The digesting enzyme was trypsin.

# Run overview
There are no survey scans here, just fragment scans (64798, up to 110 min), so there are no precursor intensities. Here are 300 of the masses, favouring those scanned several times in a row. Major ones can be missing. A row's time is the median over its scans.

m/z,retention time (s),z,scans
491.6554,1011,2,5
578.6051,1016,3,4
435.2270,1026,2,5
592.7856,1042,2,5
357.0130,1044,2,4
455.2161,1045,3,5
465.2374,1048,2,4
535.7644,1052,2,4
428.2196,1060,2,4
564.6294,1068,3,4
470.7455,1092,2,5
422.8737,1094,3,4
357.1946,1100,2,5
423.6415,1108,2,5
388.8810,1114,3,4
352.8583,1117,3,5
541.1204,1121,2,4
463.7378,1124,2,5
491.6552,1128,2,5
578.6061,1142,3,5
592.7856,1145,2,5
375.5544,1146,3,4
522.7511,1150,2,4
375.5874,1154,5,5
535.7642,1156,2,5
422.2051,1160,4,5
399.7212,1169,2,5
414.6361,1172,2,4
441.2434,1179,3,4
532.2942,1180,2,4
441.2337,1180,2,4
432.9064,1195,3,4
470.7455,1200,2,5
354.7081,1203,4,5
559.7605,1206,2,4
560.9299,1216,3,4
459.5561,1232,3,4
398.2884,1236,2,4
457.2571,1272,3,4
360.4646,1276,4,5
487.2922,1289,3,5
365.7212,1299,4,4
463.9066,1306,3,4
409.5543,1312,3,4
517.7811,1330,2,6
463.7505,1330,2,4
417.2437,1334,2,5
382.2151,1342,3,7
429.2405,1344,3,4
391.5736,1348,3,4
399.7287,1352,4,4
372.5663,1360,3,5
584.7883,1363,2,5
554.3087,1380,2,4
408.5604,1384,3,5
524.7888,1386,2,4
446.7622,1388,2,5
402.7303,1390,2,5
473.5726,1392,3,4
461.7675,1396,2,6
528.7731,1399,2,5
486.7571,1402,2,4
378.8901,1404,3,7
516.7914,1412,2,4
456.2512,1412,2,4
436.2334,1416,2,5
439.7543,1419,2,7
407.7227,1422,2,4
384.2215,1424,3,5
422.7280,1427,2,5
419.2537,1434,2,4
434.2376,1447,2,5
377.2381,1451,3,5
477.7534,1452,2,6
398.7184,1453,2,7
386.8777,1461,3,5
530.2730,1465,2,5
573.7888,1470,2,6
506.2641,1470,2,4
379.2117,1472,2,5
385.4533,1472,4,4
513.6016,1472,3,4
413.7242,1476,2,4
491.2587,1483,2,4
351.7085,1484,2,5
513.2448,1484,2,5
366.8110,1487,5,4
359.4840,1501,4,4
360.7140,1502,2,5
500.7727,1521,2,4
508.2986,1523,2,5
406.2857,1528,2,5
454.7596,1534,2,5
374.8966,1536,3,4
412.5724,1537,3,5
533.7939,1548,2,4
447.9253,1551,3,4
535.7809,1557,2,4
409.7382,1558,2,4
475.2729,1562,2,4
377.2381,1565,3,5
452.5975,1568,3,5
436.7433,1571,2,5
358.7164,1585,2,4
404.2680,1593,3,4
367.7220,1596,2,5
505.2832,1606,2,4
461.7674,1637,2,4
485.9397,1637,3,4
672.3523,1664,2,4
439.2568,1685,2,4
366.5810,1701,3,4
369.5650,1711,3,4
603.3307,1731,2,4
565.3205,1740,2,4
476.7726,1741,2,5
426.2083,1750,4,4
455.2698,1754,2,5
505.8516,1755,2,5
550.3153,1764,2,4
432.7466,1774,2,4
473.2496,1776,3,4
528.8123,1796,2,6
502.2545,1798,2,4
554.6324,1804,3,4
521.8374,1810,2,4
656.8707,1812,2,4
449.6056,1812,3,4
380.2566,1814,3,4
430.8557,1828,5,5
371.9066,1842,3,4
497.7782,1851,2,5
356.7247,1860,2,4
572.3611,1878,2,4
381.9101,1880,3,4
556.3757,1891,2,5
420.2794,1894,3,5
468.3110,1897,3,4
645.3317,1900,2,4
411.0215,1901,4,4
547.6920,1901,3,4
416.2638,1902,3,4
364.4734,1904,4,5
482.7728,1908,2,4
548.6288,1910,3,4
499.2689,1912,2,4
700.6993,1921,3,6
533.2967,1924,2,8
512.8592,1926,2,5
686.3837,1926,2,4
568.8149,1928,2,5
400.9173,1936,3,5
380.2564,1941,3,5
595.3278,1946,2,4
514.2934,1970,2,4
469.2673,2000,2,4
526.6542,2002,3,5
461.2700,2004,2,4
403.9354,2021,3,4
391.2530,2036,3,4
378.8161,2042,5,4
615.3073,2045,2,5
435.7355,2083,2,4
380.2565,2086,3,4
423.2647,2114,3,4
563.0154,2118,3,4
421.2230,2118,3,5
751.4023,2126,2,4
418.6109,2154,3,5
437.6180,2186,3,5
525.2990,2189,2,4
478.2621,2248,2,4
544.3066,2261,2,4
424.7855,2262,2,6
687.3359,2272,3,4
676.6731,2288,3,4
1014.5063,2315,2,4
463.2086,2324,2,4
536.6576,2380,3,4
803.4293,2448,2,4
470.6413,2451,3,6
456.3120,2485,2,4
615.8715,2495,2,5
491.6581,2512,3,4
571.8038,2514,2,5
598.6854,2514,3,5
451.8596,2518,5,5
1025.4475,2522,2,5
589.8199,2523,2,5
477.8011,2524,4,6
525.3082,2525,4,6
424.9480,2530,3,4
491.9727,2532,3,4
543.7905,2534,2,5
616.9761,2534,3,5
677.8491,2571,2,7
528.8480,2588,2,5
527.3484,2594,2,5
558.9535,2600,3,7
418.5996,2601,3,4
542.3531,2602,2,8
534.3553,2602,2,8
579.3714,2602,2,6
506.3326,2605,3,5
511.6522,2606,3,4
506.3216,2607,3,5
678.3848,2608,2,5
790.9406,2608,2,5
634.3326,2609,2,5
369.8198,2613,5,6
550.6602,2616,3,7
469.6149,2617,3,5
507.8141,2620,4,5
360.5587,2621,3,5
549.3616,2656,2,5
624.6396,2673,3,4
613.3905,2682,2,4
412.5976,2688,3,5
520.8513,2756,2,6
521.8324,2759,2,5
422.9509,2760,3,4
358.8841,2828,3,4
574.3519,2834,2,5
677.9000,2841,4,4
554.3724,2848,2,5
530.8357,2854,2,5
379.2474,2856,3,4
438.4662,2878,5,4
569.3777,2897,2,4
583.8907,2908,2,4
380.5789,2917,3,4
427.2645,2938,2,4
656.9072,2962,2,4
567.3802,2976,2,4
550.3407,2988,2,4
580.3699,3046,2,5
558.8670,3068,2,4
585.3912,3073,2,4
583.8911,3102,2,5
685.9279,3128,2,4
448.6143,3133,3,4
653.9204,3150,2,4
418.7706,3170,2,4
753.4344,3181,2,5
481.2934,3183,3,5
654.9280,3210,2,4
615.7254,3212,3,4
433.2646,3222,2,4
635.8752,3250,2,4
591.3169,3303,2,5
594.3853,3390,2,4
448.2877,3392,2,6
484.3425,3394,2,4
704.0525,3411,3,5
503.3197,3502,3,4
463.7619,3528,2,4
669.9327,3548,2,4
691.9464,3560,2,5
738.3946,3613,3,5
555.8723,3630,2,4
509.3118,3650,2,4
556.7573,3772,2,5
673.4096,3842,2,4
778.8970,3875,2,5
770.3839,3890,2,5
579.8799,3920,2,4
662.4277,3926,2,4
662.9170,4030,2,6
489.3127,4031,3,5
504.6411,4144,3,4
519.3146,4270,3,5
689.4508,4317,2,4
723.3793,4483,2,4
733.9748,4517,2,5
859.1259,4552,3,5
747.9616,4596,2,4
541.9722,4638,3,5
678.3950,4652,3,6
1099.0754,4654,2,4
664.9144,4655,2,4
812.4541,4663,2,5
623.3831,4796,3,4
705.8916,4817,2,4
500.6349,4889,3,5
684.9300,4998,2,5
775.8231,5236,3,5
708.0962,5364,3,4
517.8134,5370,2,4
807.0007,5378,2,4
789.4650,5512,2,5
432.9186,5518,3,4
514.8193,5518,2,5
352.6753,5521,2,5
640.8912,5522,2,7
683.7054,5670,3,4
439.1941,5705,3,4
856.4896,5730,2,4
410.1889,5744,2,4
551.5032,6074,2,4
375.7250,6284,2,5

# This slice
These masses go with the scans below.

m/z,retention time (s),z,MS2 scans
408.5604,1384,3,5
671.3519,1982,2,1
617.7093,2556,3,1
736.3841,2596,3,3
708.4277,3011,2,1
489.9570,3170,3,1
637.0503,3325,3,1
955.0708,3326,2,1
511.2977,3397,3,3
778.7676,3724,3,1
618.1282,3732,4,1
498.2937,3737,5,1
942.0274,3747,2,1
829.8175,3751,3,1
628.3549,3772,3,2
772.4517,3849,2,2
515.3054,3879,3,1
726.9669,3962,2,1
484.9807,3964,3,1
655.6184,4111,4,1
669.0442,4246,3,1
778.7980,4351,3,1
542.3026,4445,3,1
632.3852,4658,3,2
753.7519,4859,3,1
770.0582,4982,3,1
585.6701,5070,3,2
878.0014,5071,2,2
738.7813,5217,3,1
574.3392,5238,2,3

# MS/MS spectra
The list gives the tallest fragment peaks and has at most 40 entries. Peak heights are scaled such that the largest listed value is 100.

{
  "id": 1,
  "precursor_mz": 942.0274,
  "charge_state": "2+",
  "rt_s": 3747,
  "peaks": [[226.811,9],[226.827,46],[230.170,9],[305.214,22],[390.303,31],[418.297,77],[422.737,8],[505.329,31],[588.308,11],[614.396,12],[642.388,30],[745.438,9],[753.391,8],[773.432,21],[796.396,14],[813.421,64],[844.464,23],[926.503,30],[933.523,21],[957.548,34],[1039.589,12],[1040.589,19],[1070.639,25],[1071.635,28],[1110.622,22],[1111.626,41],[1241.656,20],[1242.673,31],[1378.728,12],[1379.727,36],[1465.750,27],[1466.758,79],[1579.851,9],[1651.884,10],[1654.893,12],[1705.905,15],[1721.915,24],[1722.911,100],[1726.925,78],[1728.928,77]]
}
Assignment: [TMTpro]-ISHMALLPQGQVER
Assignment confidence: confident
Peak identities: intact tag = 305.214, a1 = 390.303, b1 = 418.297, b2 = 505.329, y5 = 588.308, a3 = 614.396, b3 = 642.388, a4 = 745.438, b4 = 773.432, y7-NH3 = 796.396, y7 = 813.421, b5 = 844.464, y8 = 926.503, b6 = 957.548, y9 = 1039.589, b7 = 1070.639, b7 isotope = 1071.635, y10 = 1110.622, y11 = 1241.656, y12 = 1378.728, y13 = 1465.750

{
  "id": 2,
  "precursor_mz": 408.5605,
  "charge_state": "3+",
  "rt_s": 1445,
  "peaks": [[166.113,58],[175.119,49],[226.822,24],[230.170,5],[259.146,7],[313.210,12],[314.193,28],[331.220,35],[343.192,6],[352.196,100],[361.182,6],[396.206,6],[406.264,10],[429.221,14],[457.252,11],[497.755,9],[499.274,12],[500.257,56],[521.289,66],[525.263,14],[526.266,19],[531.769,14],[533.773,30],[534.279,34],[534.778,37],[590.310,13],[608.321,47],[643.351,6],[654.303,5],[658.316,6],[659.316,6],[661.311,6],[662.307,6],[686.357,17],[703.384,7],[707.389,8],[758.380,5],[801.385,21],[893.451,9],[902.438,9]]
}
Assignment: [TMTpro]-TDSVAN[Deamidated]RR
Assignment confidence: confident
Peak identities: y2^2+ = 166.113, y1 = 175.119, y4^2+ = 259.146, y2-H2O = 313.210, y2-NH3 = 314.193, y2 = 331.220, y6-H2O^2+ = 343.192, y6^2+ = 352.196, b1 = 406.264, y3-NH3 = 429.221, y4-H2O = 499.274, y4-NH3 = 500.257, b2 = 521.289, b3-H2O = 590.310, b3 = 608.321, y6-NH3 = 686.357, y6 = 703.384, b4 = 707.389, y7-NH3 = 801.385, b6 = 893.451

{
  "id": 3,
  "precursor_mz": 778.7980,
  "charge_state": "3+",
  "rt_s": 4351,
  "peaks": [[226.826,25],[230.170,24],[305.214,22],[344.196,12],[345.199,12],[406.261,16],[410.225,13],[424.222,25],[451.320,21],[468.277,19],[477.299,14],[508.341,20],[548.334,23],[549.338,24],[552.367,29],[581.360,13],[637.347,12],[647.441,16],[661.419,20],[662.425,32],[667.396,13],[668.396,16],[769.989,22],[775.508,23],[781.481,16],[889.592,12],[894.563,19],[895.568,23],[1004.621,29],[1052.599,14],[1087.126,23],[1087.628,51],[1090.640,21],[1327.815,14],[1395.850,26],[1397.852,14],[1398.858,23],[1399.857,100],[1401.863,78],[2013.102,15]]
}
Assignment: [TMTpro]-YIASIEALNK[TMTpro]DGK[TMTpro]
Assignment confidence: fairly confident
Peak identities: intact tag = 305.214, y1 = 451.320, b1 = 468.277, y2 = 508.341, b2 = 581.360, b7 = 1052.599

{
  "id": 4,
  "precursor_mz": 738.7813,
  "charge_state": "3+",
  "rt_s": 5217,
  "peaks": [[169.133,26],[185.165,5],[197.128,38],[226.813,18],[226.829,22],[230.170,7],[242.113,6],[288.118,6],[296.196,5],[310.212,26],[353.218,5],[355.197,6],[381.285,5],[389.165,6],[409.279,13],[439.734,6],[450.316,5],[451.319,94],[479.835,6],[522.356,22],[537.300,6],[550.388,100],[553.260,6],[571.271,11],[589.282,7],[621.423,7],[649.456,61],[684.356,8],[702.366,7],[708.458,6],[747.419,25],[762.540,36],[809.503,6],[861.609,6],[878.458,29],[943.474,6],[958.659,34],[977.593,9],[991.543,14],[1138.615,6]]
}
Assignment: TSAESILTTGPVVPVIVVK[TMTpro]
Assignment confidence: confident
Peak identities: internal-PV-CO = 169.133, internal-PV = 197.128, b3-H2O = 242.113, internal-SAE = 288.118, internal-PVV = 296.196, internal-PVI = 310.212, internal-GPVV = 353.218, internal-TGPV = 355.197, b4 = 389.165, internal-VPVI = 409.279, y1 = 451.319, y6^2+ = 479.835, y2 = 550.388, b6-H2O = 571.271, b6 = 589.282, y3 = 649.456, b7-H2O = 684.356, b7 = 702.366, y4 = 762.540, y5 = 861.609, b10-H2O = 943.474, y6 = 958.659

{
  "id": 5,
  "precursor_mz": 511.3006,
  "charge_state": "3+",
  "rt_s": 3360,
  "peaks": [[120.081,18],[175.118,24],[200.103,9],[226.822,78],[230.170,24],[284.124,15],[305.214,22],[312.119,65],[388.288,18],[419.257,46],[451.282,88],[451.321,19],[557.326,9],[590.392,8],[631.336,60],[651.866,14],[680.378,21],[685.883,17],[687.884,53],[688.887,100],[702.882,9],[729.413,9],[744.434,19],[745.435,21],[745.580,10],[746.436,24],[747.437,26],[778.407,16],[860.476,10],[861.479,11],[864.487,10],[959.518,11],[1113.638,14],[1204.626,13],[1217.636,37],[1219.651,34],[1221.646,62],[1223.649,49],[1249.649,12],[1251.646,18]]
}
Assignment: [TMTpro]-NPDFFK[TMTpro]R
Assignment confidence: fairly confident
Peak identities: immonium F = 120.081, y1 = 175.118, intact tag = 305.214, b1 = 419.257, y4^2+ = 451.282, y6^2+ = 557.326, y2-NH3 = 590.392, b3 = 631.336, b4 = 778.407, y6 = 1113.638

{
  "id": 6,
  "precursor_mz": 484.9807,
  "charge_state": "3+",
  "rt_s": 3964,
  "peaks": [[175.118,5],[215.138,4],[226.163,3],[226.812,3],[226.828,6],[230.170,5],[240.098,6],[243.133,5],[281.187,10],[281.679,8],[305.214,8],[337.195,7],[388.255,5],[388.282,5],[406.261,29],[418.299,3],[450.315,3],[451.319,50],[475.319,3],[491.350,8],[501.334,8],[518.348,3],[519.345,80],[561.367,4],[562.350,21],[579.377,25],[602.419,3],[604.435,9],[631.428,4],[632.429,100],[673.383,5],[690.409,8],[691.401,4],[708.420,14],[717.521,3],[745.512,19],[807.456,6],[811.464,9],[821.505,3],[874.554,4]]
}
Assignment: [TMTpro]-TILLEQK[TMTpro]
Assignment confidence: confident
Peak identities: internal-LE-CO = 215.138, y1^2+ = 226.163, internal-LE = 243.133, y2-NH3^2+ = 281.679, intact tag = 305.214, b1 = 406.261, y1 = 451.319, a2 = 491.350, b2-H2O = 501.334, b2 = 519.345, y2-H2O = 561.367, y2-NH3 = 562.350, y2 = 579.377, a3 = 604.435, b3 = 632.429, y3-H2O = 690.409, y3 = 708.420, a4 = 717.521, b4 = 745.512, y4 = 821.505, b5 = 874.554

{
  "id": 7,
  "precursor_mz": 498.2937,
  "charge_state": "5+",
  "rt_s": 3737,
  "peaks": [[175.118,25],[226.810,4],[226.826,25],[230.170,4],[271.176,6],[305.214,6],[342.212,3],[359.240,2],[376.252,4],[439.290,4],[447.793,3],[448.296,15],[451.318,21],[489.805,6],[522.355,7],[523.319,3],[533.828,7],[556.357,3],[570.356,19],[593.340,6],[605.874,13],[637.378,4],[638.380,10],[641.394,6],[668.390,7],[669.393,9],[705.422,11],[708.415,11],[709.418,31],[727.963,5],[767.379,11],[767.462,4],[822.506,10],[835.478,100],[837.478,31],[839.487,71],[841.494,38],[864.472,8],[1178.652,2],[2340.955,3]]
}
Assignment: [TMTpro]-K[TMTpro]GTPFAAQVAAEDAAK[TMTpro]
Assignment confidence: confident
Peak identities: intact tag = 305.214, b3-H2O^2+ = 439.290, b3^2+ = 448.296, y1 = 451.318, y2 = 522.355, b5^2+ = 570.356, b6^2+ = 605.874, b7^2+ = 641.394, b8^2+ = 705.422, y4 = 708.415

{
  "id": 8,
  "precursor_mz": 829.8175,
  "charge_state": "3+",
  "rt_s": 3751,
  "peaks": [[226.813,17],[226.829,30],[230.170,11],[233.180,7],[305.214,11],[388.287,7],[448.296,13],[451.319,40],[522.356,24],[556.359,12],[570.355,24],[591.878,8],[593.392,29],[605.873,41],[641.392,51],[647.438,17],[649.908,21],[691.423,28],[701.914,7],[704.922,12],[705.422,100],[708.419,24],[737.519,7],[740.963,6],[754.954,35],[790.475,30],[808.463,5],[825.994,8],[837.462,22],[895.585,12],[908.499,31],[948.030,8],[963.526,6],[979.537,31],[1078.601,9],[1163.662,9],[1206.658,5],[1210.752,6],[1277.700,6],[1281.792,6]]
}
The same neutral mass as scan 7, in a different charge state and at about the same time. Shared peaks include scan 7's b3^2+, b5^2+, b6^2+, b7^2+, b8^2+, y1, y2 and y4.
Assignment: [TMTpro]-K[TMTpro]GTPFAAQVAAEDAAK[TMTpro]
Assignment confidence: confident
Peak identities: intact tag = 305.214, b3^2+ = 448.296, y1 = 451.319, y2 = 522.356, b5^2+ = 570.355, y3 = 593.392, b6^2+ = 605.873, b7^2+ = 641.392, b8^2+ = 705.422, y4 = 708.419, b1 = 737.519, b9^2+ = 754.954, b10^2+ = 790.475, b11^2+ = 825.994, y5 = 837.462, b3 = 895.585, y6 = 908.499, b13^2+ = 948.030, y7 = 979.537, y8 = 1078.601, y9 = 1206.658, b6 = 1210.752, y10 = 1277.700

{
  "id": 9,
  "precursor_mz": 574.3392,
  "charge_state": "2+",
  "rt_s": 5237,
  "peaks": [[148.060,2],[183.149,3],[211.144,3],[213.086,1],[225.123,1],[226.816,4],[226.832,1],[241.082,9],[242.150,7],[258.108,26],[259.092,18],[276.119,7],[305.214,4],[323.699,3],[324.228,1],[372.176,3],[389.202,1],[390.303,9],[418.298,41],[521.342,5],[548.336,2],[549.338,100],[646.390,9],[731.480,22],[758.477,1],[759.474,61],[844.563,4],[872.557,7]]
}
Assignment: [TMTpro]-LMPLLQE
Assignment confidence: confident
Peak identities: y1 = 148.060, internal-PL-CO = 183.149, internal-PL = 211.144, internal-LQ = 242.150, y2-H2O = 258.108, y2-NH3 = 259.092, y2 = 276.119, intact tag = 305.214, internal-PLL = 324.228, y3-NH3 = 372.176, y3 = 389.202, a1 = 390.303, b1 = 418.298, a2 = 521.342, b2 = 549.338, b3 = 646.390, a4 = 731.480, b4 = 759.474, a5 = 844.563, b5 = 872.557

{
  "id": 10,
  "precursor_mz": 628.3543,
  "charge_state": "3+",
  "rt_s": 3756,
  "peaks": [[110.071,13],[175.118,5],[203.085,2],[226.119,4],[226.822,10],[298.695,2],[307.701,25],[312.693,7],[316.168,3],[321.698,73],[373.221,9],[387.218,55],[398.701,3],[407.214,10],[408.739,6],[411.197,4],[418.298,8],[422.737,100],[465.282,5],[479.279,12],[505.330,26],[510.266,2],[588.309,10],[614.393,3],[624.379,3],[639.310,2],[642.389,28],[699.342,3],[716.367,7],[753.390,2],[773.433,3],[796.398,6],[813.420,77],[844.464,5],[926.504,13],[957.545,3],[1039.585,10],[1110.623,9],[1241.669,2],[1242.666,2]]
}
Same neutral mass as scan 1, in a different charge state and at about the same time. The peaks in common include scan 1's b5, b6, y5, y7, y8, y9, y10 and y11.
Assignment: [TMTpro]-ISHMALLPQGQVER
Assignment confidence: confident
Peak identities: immonium H = 110.071, y1 = 175.118, internal-MA = 203.085, internal-PQ = 226.119, b3-H2O^2+ = 312.693, internal-MAL = 316.168, b3^2+ = 321.698, b4^2+ = 387.218, y7-NH3^2+ = 398.701, y7^2+ = 407.214, internal-PQGQ = 411.197, b1 = 418.298, b5^2+ = 422.737, b6^2+ = 479.279, b2 = 505.330, internal-PQGQV = 510.266, y5 = 588.309, a3 = 614.393, b3-H2O = 624.379, internal-PQGQVE = 639.310, b3 = 642.389, y6-NH3 = 699.342, y6 = 716.367, b4 = 773.433, y7-NH3 = 796.398, y7 = 813.420, b5 = 844.464, y8 = 926.504, b6 = 957.545, y9 = 1039.585, y10 = 1110.623, y11 = 1241.669, y11 isotope = 1242.666

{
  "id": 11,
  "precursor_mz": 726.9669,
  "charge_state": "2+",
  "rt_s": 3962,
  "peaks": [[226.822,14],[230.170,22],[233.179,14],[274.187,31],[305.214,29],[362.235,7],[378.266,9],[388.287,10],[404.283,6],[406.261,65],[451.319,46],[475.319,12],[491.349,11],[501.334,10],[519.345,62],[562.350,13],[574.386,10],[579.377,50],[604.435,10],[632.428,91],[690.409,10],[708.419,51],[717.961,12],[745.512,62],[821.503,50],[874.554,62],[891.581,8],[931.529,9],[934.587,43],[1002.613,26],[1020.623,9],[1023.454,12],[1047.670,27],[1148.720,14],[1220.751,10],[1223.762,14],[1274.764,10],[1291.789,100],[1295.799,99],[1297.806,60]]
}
Same neutral mass as scan 6, in a different charge state and at about the same time. Recurring here: scan 6's b2, b3, b4, b5, y1, y2, y3 and y4.
Assignment: [TMTpro]-TILLEQK[TMTpro]
Assignment confidence: confident
Peak identities: intact tag = 305.214, a1 = 378.266, b1 = 406.261, y1 = 451.319, a2 = 491.349, b2-H2O = 501.334, b2 = 519.345, y2-NH3 = 562.350, y2 = 579.377, a3 = 604.435, b3 = 632.428, y3-H2O = 690.409, y3 = 708.419, prec-H2O^2+ = 717.961, b4 = 745.512, y4 = 821.503, b5 = 874.554, y5 = 934.587, b6 = 1002.613, y6 = 1047.670

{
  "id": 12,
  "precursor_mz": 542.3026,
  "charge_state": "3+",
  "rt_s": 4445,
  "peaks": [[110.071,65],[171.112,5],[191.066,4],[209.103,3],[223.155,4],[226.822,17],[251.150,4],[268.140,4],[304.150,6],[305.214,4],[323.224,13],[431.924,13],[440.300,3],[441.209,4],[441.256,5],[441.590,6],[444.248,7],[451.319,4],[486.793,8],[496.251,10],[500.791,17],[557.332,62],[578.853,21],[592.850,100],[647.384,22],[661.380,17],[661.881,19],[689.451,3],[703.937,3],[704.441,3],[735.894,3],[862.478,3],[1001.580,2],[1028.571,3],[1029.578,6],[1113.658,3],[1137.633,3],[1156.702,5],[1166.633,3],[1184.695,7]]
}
Assignment: [TMTpro]-Q[Ammonia-loss]RLDSLLAHLGD
Assignment confidence: leaning
Peak identities: immonium H = 110.071, internal-LG = 171.112, y2 = 191.066, internal-AH = 209.103, internal-HL-CO = 223.155, internal-HL = 251.150, y3 = 304.150, intact tag = 305.214, y4 = 441.209, b5^2+ = 444.248, b6^2+ = 500.791, b7^2+ = 557.332, b8^2+ = 592.850, b9^2+ = 661.380, b9^2+ isotope = 661.881, b7 = 1113.658, a8 = 1156.702, b8 = 1184.695

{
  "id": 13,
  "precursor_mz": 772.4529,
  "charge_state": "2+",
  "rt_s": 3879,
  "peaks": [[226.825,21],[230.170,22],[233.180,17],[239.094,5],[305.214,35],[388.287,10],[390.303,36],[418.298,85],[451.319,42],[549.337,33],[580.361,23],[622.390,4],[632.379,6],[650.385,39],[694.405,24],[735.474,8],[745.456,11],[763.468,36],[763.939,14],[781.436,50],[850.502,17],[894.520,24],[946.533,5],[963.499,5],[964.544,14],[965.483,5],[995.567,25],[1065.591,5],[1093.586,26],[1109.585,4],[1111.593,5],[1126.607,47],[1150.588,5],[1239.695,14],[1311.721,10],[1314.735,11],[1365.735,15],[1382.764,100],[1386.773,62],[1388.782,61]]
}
Assignment: [TMTpro]-IMTLSNEK[TMTpro]
Assignment confidence: confident
Peak identities: intact tag = 305.214, a1 = 390.303, b1 = 418.298, y1 = 451.319, b2 = 549.337, y2 = 580.361, a3 = 622.390, b3-H2O = 632.379, b3 = 650.385, y3 = 694.405, a4 = 735.474, b4-H2O = 745.456, b4 = 763.468, prec-NH3^2+ = 763.939, y4 = 781.436, b5 = 850.502, y5 = 894.520, b6-H2O = 946.533, b6 = 964.544, y6 = 995.567, a7 = 1065.591, b7 = 1093.586, y7-NH3 = 1109.585, y7 = 1126.607

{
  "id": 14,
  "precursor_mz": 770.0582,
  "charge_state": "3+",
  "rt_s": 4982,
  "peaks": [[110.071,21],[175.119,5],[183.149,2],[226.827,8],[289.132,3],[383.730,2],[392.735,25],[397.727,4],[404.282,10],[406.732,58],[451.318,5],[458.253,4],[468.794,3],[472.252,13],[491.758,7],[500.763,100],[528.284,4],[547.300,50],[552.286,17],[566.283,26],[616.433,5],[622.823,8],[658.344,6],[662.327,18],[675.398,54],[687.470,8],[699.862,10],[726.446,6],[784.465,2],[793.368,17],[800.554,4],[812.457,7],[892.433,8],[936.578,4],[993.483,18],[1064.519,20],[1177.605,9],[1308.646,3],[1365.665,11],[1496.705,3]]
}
Assignment: [TMTpro]-VVGDHMGMLATVMN[Deamidated]GLAMR
Assignment confidence: confident
Peak identities: immonium H = 110.071, y1 = 175.119, y2-NH3 = 289.132, b5-H2O^2+ = 397.727, b1 = 404.282, b5^2+ = 406.732, b6^2+ = 472.252, b7-H2O^2+ = 491.758, b7^2+ = 500.763, y5 = 547.300, b8^2+ = 566.283, b9^2+ = 622.823, b10^2+ = 658.344, y6 = 662.327, b4 = 675.398, b11-H2O^2+ = 699.862, a5 = 784.465, y7 = 793.368, b5 = 812.457, y8 = 892.433, y9 = 993.483, y10 = 1064.519, y11 = 1177.605, y12 = 1308.646, y13 = 1365.665, y14 = 1496.705

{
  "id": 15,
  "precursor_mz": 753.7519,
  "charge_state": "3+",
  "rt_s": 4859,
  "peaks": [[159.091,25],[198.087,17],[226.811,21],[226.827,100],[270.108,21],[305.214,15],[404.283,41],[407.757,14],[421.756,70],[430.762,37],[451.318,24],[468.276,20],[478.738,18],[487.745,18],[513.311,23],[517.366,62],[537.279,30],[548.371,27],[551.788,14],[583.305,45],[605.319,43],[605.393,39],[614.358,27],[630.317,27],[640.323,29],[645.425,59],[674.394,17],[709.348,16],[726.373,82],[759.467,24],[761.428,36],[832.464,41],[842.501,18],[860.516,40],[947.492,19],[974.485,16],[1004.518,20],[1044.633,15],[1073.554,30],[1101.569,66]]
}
Assignment: [TMTpro]-VIQNTLANPGDAFTGPLAR
Assignment confidence: confident
Peak identities: internal-PGD = 270.108, intact tag = 305.214, b1 = 404.283, y5 = 513.311, b2 = 517.366, y6 = 614.358, b3 = 645.425, b4 = 759.467, y7 = 761.428, y8 = 832.464, b5-H2O = 842.501, b5 = 860.516, y9 = 947.492, y10 = 1004.518, b7 = 1044.633, y11 = 1101.569

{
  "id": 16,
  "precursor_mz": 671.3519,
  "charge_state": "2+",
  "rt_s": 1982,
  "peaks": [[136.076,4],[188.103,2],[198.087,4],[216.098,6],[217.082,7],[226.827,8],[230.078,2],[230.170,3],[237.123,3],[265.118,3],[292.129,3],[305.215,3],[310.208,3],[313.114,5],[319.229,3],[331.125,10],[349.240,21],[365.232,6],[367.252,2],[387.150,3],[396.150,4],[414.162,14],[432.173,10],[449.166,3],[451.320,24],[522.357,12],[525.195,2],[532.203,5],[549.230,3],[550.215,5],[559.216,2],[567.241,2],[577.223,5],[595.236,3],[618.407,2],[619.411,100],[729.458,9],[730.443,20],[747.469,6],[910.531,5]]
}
Assignment: TDNTYQPAK[TMTpro]
Assignment confidence: confident
Peak identities: immonium Y = 136.076, internal-NT-CO = 188.103, internal-NT-H2O = 198.087, internal-NT = 216.098, b2 = 217.082, internal-DN = 230.078, internal-TY-CO = 237.123, internal-TY = 265.118, internal-YQ = 292.129, intact tag = 305.215, b3-H2O = 313.114, b3 = 331.125, b4-H2O = 414.162, b4 = 432.173, y1 = 451.320, y2 = 522.357, a5 = 567.241, b5-H2O = 577.223, b5 = 595.236, y3 = 619.411, y4-H2O = 729.458, y4-NH3 = 730.443, y4 = 747.469, y5 = 910.531

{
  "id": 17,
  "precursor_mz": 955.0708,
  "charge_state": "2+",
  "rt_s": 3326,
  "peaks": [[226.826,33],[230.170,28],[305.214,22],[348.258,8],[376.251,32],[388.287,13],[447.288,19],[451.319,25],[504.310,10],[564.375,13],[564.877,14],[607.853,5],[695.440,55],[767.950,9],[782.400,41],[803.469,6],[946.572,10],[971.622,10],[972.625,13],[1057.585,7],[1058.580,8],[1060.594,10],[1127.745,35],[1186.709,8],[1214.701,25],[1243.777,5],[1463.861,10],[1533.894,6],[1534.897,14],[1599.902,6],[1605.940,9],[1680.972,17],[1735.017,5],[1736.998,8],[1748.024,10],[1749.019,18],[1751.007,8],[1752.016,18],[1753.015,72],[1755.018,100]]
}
Assignment: [TMTpro]-AAGYDK[TMTpro]PFK[TMTpro]
Assignment confidence: confident
Peak identities: intact tag = 305.214, a1 = 348.258, b1 = 376.251, b2 = 447.288, y1 = 451.319, b3 = 504.310, y4^2+ = 564.375, y4^2+ isotope = 564.877, b6^2+ = 607.853, y3 = 695.440, b5 = 782.400, y4 = 1127.745, a6 = 1186.709, b6 = 1214.701, y8 = 1533.894

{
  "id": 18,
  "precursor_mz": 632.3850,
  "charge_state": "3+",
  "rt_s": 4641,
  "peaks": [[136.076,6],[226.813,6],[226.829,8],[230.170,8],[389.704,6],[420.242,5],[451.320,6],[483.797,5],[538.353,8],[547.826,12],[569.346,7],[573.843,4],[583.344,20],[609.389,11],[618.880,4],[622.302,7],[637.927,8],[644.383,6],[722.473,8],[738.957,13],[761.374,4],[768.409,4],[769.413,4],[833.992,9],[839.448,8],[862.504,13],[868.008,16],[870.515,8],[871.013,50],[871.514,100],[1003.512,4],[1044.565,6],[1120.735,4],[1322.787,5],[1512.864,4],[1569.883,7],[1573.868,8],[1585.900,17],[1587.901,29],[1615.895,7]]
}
Assignment: [TMTpro]-FRILPDQNK[TMTpro]R
Assignment confidence: tentative
Other contenders: [TMTpro]-DK[TMTpro]EIRQELVR isolated at M+1, doubtful
Peak identities for the leading candidate: y8^2+ = 644.383, y6-NH3 = 1044.565

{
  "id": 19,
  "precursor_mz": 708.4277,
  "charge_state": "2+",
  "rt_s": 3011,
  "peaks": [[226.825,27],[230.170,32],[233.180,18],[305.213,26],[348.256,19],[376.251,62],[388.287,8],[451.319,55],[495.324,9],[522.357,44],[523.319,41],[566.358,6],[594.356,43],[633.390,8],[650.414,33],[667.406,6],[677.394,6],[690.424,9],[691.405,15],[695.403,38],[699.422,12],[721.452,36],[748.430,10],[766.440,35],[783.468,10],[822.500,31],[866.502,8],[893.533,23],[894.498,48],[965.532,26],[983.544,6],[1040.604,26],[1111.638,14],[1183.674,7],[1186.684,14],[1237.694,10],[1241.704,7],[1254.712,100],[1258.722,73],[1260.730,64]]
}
Assignment: [TMTpro]-AFATAQAK[TMTpro]
Assignment confidence: confident
Peak identities: intact tag = 305.213, a1 = 348.256, b1 = 376.251, y1 = 451.319, a2 = 495.324, y2 = 522.357, b2 = 523.319, a3 = 566.358, b3 = 594.356, y3-NH3 = 633.390, y3 = 650.414, a4 = 667.406, b4-H2O = 677.394, b4 = 695.403, prec-H2O^2+ = 699.422, y4 = 721.452, b5-H2O = 748.430, b5 = 766.440, y5 = 822.500, a6 = 866.502, y6 = 893.533, b6 = 894.498, b7 = 965.532, y7 = 1040.604

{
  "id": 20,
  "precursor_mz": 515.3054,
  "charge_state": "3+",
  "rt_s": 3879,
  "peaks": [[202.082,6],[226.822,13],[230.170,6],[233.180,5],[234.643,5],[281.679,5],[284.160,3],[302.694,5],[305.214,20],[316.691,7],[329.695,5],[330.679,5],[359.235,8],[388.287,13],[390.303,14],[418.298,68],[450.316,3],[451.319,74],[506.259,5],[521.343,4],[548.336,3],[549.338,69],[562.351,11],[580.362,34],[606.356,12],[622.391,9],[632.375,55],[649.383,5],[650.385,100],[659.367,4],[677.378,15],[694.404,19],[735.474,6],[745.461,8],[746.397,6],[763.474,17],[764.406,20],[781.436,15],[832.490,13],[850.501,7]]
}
The same neutral mass as scan 13, in a different charge state and at about the same time. The peaks in common include scan 13's b2, b3, b4, b5, y1, y2, y3 and y4.
Assignment: [TMTpro]-IMTLSNEK[TMTpro]
Assignment confidence: confident
Peak identities: internal-SN = 202.082, y2-H2O^2+ = 281.679, intact tag = 305.214, a1 = 390.303, b1 = 418.298, y1 = 451.319, a2 = 521.343, b2 = 549.338, y2-H2O = 562.351, y2 = 580.362, a3 = 622.391, b3-H2O = 632.375, b3 = 650.385, y3-NH3 = 677.378, y3 = 694.404, a4 = 735.474, b4-H2O = 745.461, b4 = 763.474, y4-NH3 = 764.406, y4 = 781.436, b5-H2O = 832.490, b5 = 850.501

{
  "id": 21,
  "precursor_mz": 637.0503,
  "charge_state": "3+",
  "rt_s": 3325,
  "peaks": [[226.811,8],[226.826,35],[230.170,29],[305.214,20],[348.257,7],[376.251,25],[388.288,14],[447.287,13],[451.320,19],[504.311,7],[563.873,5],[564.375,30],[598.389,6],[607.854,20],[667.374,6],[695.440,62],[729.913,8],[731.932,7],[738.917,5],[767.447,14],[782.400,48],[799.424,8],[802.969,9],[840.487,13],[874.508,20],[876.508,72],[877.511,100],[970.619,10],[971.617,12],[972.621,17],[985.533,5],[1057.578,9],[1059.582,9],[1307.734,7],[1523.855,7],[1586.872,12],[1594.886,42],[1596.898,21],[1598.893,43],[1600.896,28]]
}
Same neutral mass as scan 17, in a different charge state and at about the same time. Shared peaks include that scan's b1, b2, b3, b5, b6^2+, y1, y3 and y4^2+.
Assignment: [TMTpro]-AAGYDK[TMTpro]PFK[TMTpro]
Assignment confidence: confident
Peak identities: intact tag = 305.214, a1 = 348.257, b1 = 376.251, b2 = 447.287, y1 = 451.320, b3 = 504.311, y4^2+ = 564.375, y2 = 598.389, b6^2+ = 607.854, b4 = 667.374, y3 = 695.440, b8^2+ = 729.913, y7^2+ = 731.932, y8^2+ = 767.447, b5 = 782.400

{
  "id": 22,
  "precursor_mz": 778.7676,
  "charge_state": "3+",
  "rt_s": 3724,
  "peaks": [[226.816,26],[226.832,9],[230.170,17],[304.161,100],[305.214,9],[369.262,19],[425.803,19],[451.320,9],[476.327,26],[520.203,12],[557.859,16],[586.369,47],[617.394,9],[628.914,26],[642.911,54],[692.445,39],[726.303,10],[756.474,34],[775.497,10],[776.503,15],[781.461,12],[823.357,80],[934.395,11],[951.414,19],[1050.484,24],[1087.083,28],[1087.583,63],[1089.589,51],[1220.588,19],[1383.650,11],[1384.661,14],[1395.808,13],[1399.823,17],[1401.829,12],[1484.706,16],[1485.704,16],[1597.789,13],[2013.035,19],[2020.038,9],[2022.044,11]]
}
Assignment: [TMTpro]-K[TMTpro]ITYGIVQPGSYDER
Assignment confidence: confident
Peak identities: y2 = 304.161, intact tag = 305.214, b1^2+ = 369.262, b2^2+ = 425.803, b3^2+ = 476.327, internal-PGSYD = 520.203, b4^2+ = 557.859, b5^2+ = 586.369, b6^2+ = 642.911, b7^2+ = 692.445, y6 = 726.303, b8^2+ = 756.474, y7 = 823.357, y8-NH3 = 934.395, y8 = 951.414, y9 = 1050.484, y11 = 1220.588, y12 = 1383.650, y12 isotope = 1384.661, y13 = 1484.706, y13 isotope = 1485.704, y14 = 1597.789

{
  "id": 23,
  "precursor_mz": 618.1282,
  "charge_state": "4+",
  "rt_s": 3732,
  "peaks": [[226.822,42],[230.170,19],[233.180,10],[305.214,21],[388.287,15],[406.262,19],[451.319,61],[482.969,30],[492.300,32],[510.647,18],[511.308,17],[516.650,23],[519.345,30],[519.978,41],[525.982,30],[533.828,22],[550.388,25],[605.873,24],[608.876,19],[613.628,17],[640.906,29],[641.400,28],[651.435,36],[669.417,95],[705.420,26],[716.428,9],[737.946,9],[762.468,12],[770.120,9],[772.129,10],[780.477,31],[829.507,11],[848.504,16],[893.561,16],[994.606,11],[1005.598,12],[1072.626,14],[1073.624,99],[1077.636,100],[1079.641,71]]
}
Assignment: [TMTpro]-TILTDK[TMTpro]GHTLETVK[TMTpro] isolated at M+1
Assignment confidence: confident
Peak identities: intact tag = 305.214, b1 = 406.262, y1 = 451.319, b8^3+ = 492.300, b2 = 519.345, b9^3+ = 525.982, y2 = 550.388, b6^2+ = 640.906, y3 = 651.435, b7^2+ = 669.417, b8^2+ = 737.946, y4-H2O = 762.468, y4 = 780.477, b5 = 848.504, y5 = 893.561, y6 = 994.606

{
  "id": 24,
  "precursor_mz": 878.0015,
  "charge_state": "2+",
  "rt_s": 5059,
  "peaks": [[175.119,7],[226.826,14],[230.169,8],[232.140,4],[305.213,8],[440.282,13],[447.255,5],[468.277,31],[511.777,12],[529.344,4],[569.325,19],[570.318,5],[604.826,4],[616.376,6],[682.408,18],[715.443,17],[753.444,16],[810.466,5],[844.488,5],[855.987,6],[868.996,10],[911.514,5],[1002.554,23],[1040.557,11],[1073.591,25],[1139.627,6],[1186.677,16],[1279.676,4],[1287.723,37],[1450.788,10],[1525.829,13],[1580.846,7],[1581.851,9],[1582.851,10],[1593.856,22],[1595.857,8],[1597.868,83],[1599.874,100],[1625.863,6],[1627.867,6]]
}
Assignment: [TMTpro]-YTLAGTEVSALLGR
Assignment confidence: confident
Peak identities: y1 = 175.119, y2 = 232.140, intact tag = 305.213, a1 = 440.282, b1 = 468.277, y5 = 529.344, b2 = 569.325, y6 = 616.376, b3 = 682.408, y7 = 715.443, b4 = 753.444, b5 = 810.466, y8 = 844.488, prec-H2O^2+ = 868.996, b6 = 911.514, y10 = 1002.554, b7 = 1040.557, y11 = 1073.591, b8 = 1139.627, y12 = 1186.677, b10-H2O = 1279.676, y13 = 1287.723

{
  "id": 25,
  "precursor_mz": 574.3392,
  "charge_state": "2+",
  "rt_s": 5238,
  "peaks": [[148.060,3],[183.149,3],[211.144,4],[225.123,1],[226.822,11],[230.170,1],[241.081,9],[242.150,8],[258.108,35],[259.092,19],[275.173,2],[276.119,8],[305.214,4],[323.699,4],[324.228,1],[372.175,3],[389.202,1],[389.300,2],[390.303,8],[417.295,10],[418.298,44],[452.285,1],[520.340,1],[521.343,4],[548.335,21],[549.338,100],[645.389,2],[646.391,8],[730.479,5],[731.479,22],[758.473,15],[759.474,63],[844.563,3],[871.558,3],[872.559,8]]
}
Same precursor as scan 9 and at about the same time. Recurring here: scan 9's b1, b2, b3, b4, b5, y1, y2 and y3.
Assignment: [TMTpro]-LMPLLQE
Assignment confidence: confident
Peak identities: y1 = 148.060, internal-PL-CO = 183.149, internal-PL = 211.144, internal-LQ = 242.150, y2-H2O = 258.108, y2-NH3 = 259.092, y2 = 276.119, intact tag = 305.214, internal-PLL = 324.228, y3-NH3 = 372.175, y3 = 389.202, a1 = 390.303, b1 = 418.298, internal-PLLQ = 452.285, a2 = 521.343, b2 = 549.338, b3 = 646.391, a4 = 731.479, b4 = 759.474, a5 = 844.563, b5 = 872.559

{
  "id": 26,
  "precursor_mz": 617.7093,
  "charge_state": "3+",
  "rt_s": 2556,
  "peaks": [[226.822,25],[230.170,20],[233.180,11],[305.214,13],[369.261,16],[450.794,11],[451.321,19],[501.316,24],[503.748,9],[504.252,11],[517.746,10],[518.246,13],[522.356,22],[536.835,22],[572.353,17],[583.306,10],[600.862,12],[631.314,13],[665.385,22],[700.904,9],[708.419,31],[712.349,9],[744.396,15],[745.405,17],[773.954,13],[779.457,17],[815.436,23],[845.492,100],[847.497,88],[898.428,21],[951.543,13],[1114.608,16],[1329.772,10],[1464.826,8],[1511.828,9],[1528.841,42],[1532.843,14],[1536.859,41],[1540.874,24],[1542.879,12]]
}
Assignment: [TMTpro]-K[TMTpro]YTAAGEAK[TMTpro]
Assignment confidence: confident
Peak identities: intact tag = 305.214, b1^2+ = 369.261, b2^2+ = 450.794, y1 = 451.321, b3^2+ = 501.316, y2 = 522.356, b4^2+ = 536.835, b5^2+ = 572.353, b6^2+ = 600.862, b7^2+ = 665.385, b8^2+ = 700.904, y4 = 708.419, y5 = 779.457, y7 = 951.543, y8 = 1114.608, b7 = 1329.772
Another precursor seems to contribute: [TMTpro]-YDEAGGHAINNIDR [z=3] - b2 = 583.306, y5 = 631.314, b3 = 712.349, y6 = 744.396, y7 = 815.436

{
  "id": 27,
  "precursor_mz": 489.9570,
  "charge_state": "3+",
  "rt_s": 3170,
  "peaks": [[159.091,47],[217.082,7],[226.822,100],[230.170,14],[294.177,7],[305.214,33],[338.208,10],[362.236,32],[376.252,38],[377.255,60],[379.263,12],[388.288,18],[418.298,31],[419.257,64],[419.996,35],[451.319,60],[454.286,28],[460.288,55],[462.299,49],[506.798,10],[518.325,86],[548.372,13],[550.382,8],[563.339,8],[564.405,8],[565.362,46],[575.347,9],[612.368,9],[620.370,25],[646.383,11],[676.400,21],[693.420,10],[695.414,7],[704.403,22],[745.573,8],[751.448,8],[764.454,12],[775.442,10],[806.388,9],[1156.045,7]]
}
Assignment: [TMTpro]-NVWAQNK[TMTpro]
Assignment confidence: confident
Peak identities: immonium W = 159.091, intact tag = 305.214, b1 = 419.257, y1 = 451.319, b2 = 518.325, y2 = 565.362, y3 = 693.420, b3 = 704.403, y4 = 764.454, b4 = 775.442

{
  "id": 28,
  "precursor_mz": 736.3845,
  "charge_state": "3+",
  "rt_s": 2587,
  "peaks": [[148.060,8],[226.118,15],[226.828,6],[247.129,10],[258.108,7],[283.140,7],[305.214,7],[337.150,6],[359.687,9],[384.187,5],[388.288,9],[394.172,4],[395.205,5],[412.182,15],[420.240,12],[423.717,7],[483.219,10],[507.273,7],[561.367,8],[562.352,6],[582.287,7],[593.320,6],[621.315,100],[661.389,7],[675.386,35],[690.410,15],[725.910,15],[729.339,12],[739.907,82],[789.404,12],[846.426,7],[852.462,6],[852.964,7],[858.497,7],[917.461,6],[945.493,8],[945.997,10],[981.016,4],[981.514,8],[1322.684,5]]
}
Assignment: [TMTpro]-DSNPAGAK[TMTpro]EPQGEAVE
Assignment confidence: confident
Peak identities: y1 = 148.060, internal-PQ = 226.118, y2 = 247.129, internal-GEA = 258.108, internal-NPA = 283.140, intact tag = 305.214, internal-EPQG = 412.182, b1 = 420.240, internal-PQGEA = 483.219, b2 = 507.273, internal-GAK[TMTpro] = 561.367, internal-K[TMTpro]E = 562.352, internal-PQGEAV = 582.287, a3 = 593.320, b3 = 621.315, b8^2+ = 675.386, internal-GAK[TMTpro]E = 690.410, y7 = 729.339, b9^2+ = 739.907, b5 = 789.404, b6 = 846.426, b11^2+ = 852.462, b11^2+ isotope = 852.964, internal-PAGAK[TMTpro]E = 858.497, b7 = 917.461, b13^2+ = 945.493, b13^2+ isotope = 945.997, b14^2+ = 981.016, b14^2+ isotope = 981.514

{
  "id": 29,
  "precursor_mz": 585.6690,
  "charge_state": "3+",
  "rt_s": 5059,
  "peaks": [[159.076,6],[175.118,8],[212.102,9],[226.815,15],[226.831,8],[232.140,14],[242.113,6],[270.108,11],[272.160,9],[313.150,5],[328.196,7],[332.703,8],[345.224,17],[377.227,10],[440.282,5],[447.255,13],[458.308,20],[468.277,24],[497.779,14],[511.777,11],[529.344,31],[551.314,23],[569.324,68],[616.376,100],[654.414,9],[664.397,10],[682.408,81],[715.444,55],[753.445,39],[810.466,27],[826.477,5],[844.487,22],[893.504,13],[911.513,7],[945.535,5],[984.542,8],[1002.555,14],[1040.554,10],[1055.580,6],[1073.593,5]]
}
The same neutral mass as scan 24, in a different charge state and at about the same time. The peaks in common include scan 24's y1, y2, y5, y6, y7, y8, y10 and y11.
Assignment: [TMTpro]-YTLAGTEVSALLGR
Assignment confidence: confident
Peak identities: internal-GT = 159.076, y1 = 175.118, y2 = 232.140, internal-SAL = 272.160, y3-NH3 = 328.196, y3 = 345.224, a1 = 440.282, y4 = 458.308, b1 = 468.277, y5 = 529.344, b2-H2O = 551.314, b2 = 569.324, y6 = 616.376, a3 = 654.414, b3-H2O = 664.397, b3 = 682.408, y7 = 715.444, b4 = 753.445, b5 = 810.466, y8-H2O = 826.477, y8 = 844.487, b6-H2O = 893.504, b6 = 911.513, y9 = 945.535, y10-H2O = 984.542, y10 = 1002.555, b7 = 1040.554, y11-H2O = 1055.580, y11 = 1073.593

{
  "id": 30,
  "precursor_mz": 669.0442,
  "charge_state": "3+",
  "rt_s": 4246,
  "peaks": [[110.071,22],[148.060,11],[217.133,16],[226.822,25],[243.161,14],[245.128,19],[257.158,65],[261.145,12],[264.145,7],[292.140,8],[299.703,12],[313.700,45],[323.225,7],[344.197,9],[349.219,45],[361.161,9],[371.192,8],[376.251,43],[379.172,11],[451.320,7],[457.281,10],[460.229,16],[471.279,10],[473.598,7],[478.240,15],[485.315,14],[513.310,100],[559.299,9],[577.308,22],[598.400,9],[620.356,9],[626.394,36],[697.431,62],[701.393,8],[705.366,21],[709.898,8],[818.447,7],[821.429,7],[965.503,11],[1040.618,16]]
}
Assignment: [TMTpro]-AHLAPFVPGHSVVQIE
Assignment confidence: confident
Peak identities: immonium H = 110.071, y1 = 148.060, internal-PF-CO = 217.133, internal-PF = 245.128, b2^2+ = 257.158, y2 = 261.145, internal-PGH = 292.140, b3^2+ = 313.700, internal-PFV = 344.197, b4^2+ = 349.219, y3-H2O = 371.192, b1 = 376.251, internal-PGHS = 379.172, b6^2+ = 471.279, internal-PGHSV = 478.240, a2 = 485.315, b2 = 513.310, internal-PGHSVV = 577.308, a3 = 598.400, b3 = 626.394, b4 = 697.431, b11^2+ = 709.898, y9 = 965.503, b7 = 1040.618

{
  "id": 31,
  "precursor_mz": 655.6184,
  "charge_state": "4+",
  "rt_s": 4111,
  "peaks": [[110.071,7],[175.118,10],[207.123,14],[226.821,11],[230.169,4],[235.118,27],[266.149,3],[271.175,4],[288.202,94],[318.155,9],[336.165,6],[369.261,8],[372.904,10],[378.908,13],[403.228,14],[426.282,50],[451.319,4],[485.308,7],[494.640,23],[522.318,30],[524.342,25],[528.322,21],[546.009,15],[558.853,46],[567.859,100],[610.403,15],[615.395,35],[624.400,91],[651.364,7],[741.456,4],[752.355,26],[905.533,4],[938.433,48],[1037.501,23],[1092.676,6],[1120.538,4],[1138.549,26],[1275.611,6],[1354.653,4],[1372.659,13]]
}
Assignment: [TMTpro]-K[TMTpro]NPVSIPHTVWYADDIR
Assignment confidence: confident
Peak identities: immonium H = 110.071, y1 = 175.118, internal-PH-CO = 207.123, internal-PH = 235.118, y2-NH3 = 271.175, y2 = 288.202, internal-PHT-H2O = 318.155, internal-PHT = 336.165, b1^2+ = 369.261, y3 = 403.228, b2^2+ = 426.282, b8^3+ = 494.640, b4^2+ = 524.342, b9^3+ = 528.322, b5-H2O^2+ = 558.853, b5^2+ = 567.859, b6-H2O^2+ = 615.395, b6^2+ = 624.400, prec-NH3^4+ = 651.364, b8^2+ = 741.456, y6 = 752.355, y7 = 938.433, y8 = 1037.501, y9-H2O = 1120.538, y9 = 1138.549, y10 = 1275.611, y11-H2O = 1354.653, y11 = 1372.659

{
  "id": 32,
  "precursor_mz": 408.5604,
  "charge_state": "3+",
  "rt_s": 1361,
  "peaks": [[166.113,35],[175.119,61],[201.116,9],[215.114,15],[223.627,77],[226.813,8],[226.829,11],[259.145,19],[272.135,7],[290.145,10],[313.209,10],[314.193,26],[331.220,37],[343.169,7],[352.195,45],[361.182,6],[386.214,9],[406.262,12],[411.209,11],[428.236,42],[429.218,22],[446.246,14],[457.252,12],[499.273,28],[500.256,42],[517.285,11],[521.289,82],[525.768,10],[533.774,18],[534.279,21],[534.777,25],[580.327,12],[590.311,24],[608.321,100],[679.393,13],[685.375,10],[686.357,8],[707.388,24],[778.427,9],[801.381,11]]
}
The same precursor as scan 2. Recurring here: scan 2's b2, b3, b4, y1, y2, y2^2+, y4^2+ and y6^2+.
Assignment: [TMTpro]-TDSVAN[Deamidated]RR
Assignment confidence: confident
Peak identities: y2^2+ = 166.113, y1 = 175.119, y3-NH3^2+ = 215.114, y3^2+ = 223.627, y4^2+ = 259.145, internal-N[Deamidated]R = 272.135, y2-H2O = 313.209, y2-NH3 = 314.193, y2 = 331.220, y6^2+ = 352.195, b1 = 406.262, y3-H2O = 428.236, y3-NH3 = 429.218, y3 = 446.246, y4-H2O = 499.273, y4-NH3 = 500.256, y4 = 517.285, b2 = 521.289, a3 = 580.327, b3-H2O = 590.311, b3 = 608.321, a4 = 679.393, y6-H2O = 685.375, y6-NH3 = 686.357, b4 = 707.388, b5 = 778.427, y7-NH3 = 801.381

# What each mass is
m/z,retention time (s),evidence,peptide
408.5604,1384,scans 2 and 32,[TMTpro]-TDSVAN[Deamidated]RR
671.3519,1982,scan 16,TDNTYQPAK[TMTpro]
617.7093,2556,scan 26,[TMTpro]-K[TMTpro]YTAAGEAK[TMTpro]
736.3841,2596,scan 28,[TMTpro]-DSNPAGAK[TMTpro]EPQGEAVE
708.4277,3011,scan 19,[TMTpro]-AFATAQAK[TMTpro]
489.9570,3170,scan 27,[TMTpro]-NVWAQNK[TMTpro]
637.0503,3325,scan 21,[TMTpro]-AAGYDK[TMTpro]PFK[TMTpro]
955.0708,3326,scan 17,[TMTpro]-AAGYDK[TMTpro]PFK[TMTpro]
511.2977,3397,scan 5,[TMTpro]-NPDFFK[TMTpro]R
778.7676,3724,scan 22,[TMTpro]-K[TMTpro]ITYGIVQPGSYDER
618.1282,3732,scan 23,[TMTpro]-TILTDK[TMTpro]GHTLETVK[TMTpro] isolated at M+1
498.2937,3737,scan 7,[TMTpro]-K[TMTpro]GTPFAAQVAAEDAAK[TMTpro]
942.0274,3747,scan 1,[TMTpro]-ISHMALLPQGQVER
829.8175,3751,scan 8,[TMTpro]-K[TMTpro]GTPFAAQVAAEDAAK[TMTpro]
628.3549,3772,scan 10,[TMTpro]-ISHMALLPQGQVER
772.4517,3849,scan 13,[TMTpro]-IMTLSNEK[TMTpro]
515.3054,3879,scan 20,[TMTpro]-IMTLSNEK[TMTpro]
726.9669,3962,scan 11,[TMTpro]-TILLEQK[TMTpro]
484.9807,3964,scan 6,[TMTpro]-TILLEQK[TMTpro]
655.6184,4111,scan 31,[TMTpro]-K[TMTpro]NPVSIPHTVWYADDIR
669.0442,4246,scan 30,[TMTpro]-AHLAPFVPGHSVVQIE
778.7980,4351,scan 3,[TMTpro]-YIASIEALNK[TMTpro]DGK[TMTpro]
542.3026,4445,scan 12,[TMTpro]-Q[Ammonia-loss]RLDSLLAHLGD (uncertain)
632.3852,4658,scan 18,[TMTpro]-FRILPDQNK[TMTpro]R (only a guess)
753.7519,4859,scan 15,[TMTpro]-VIQNTLANPGDAFTGPLAR
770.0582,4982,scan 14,[TMTpro]-VVGDHMGMLATVMN[Deamidated]GLAMR
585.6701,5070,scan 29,[TMTpro]-YTLAGTEVSALLGR
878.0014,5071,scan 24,[TMTpro]-YTLAGTEVSALLGR
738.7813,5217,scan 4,TSAESILTTGPVVPVIVVK[TMTpro]
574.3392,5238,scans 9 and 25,[TMTpro]-LMPLLQE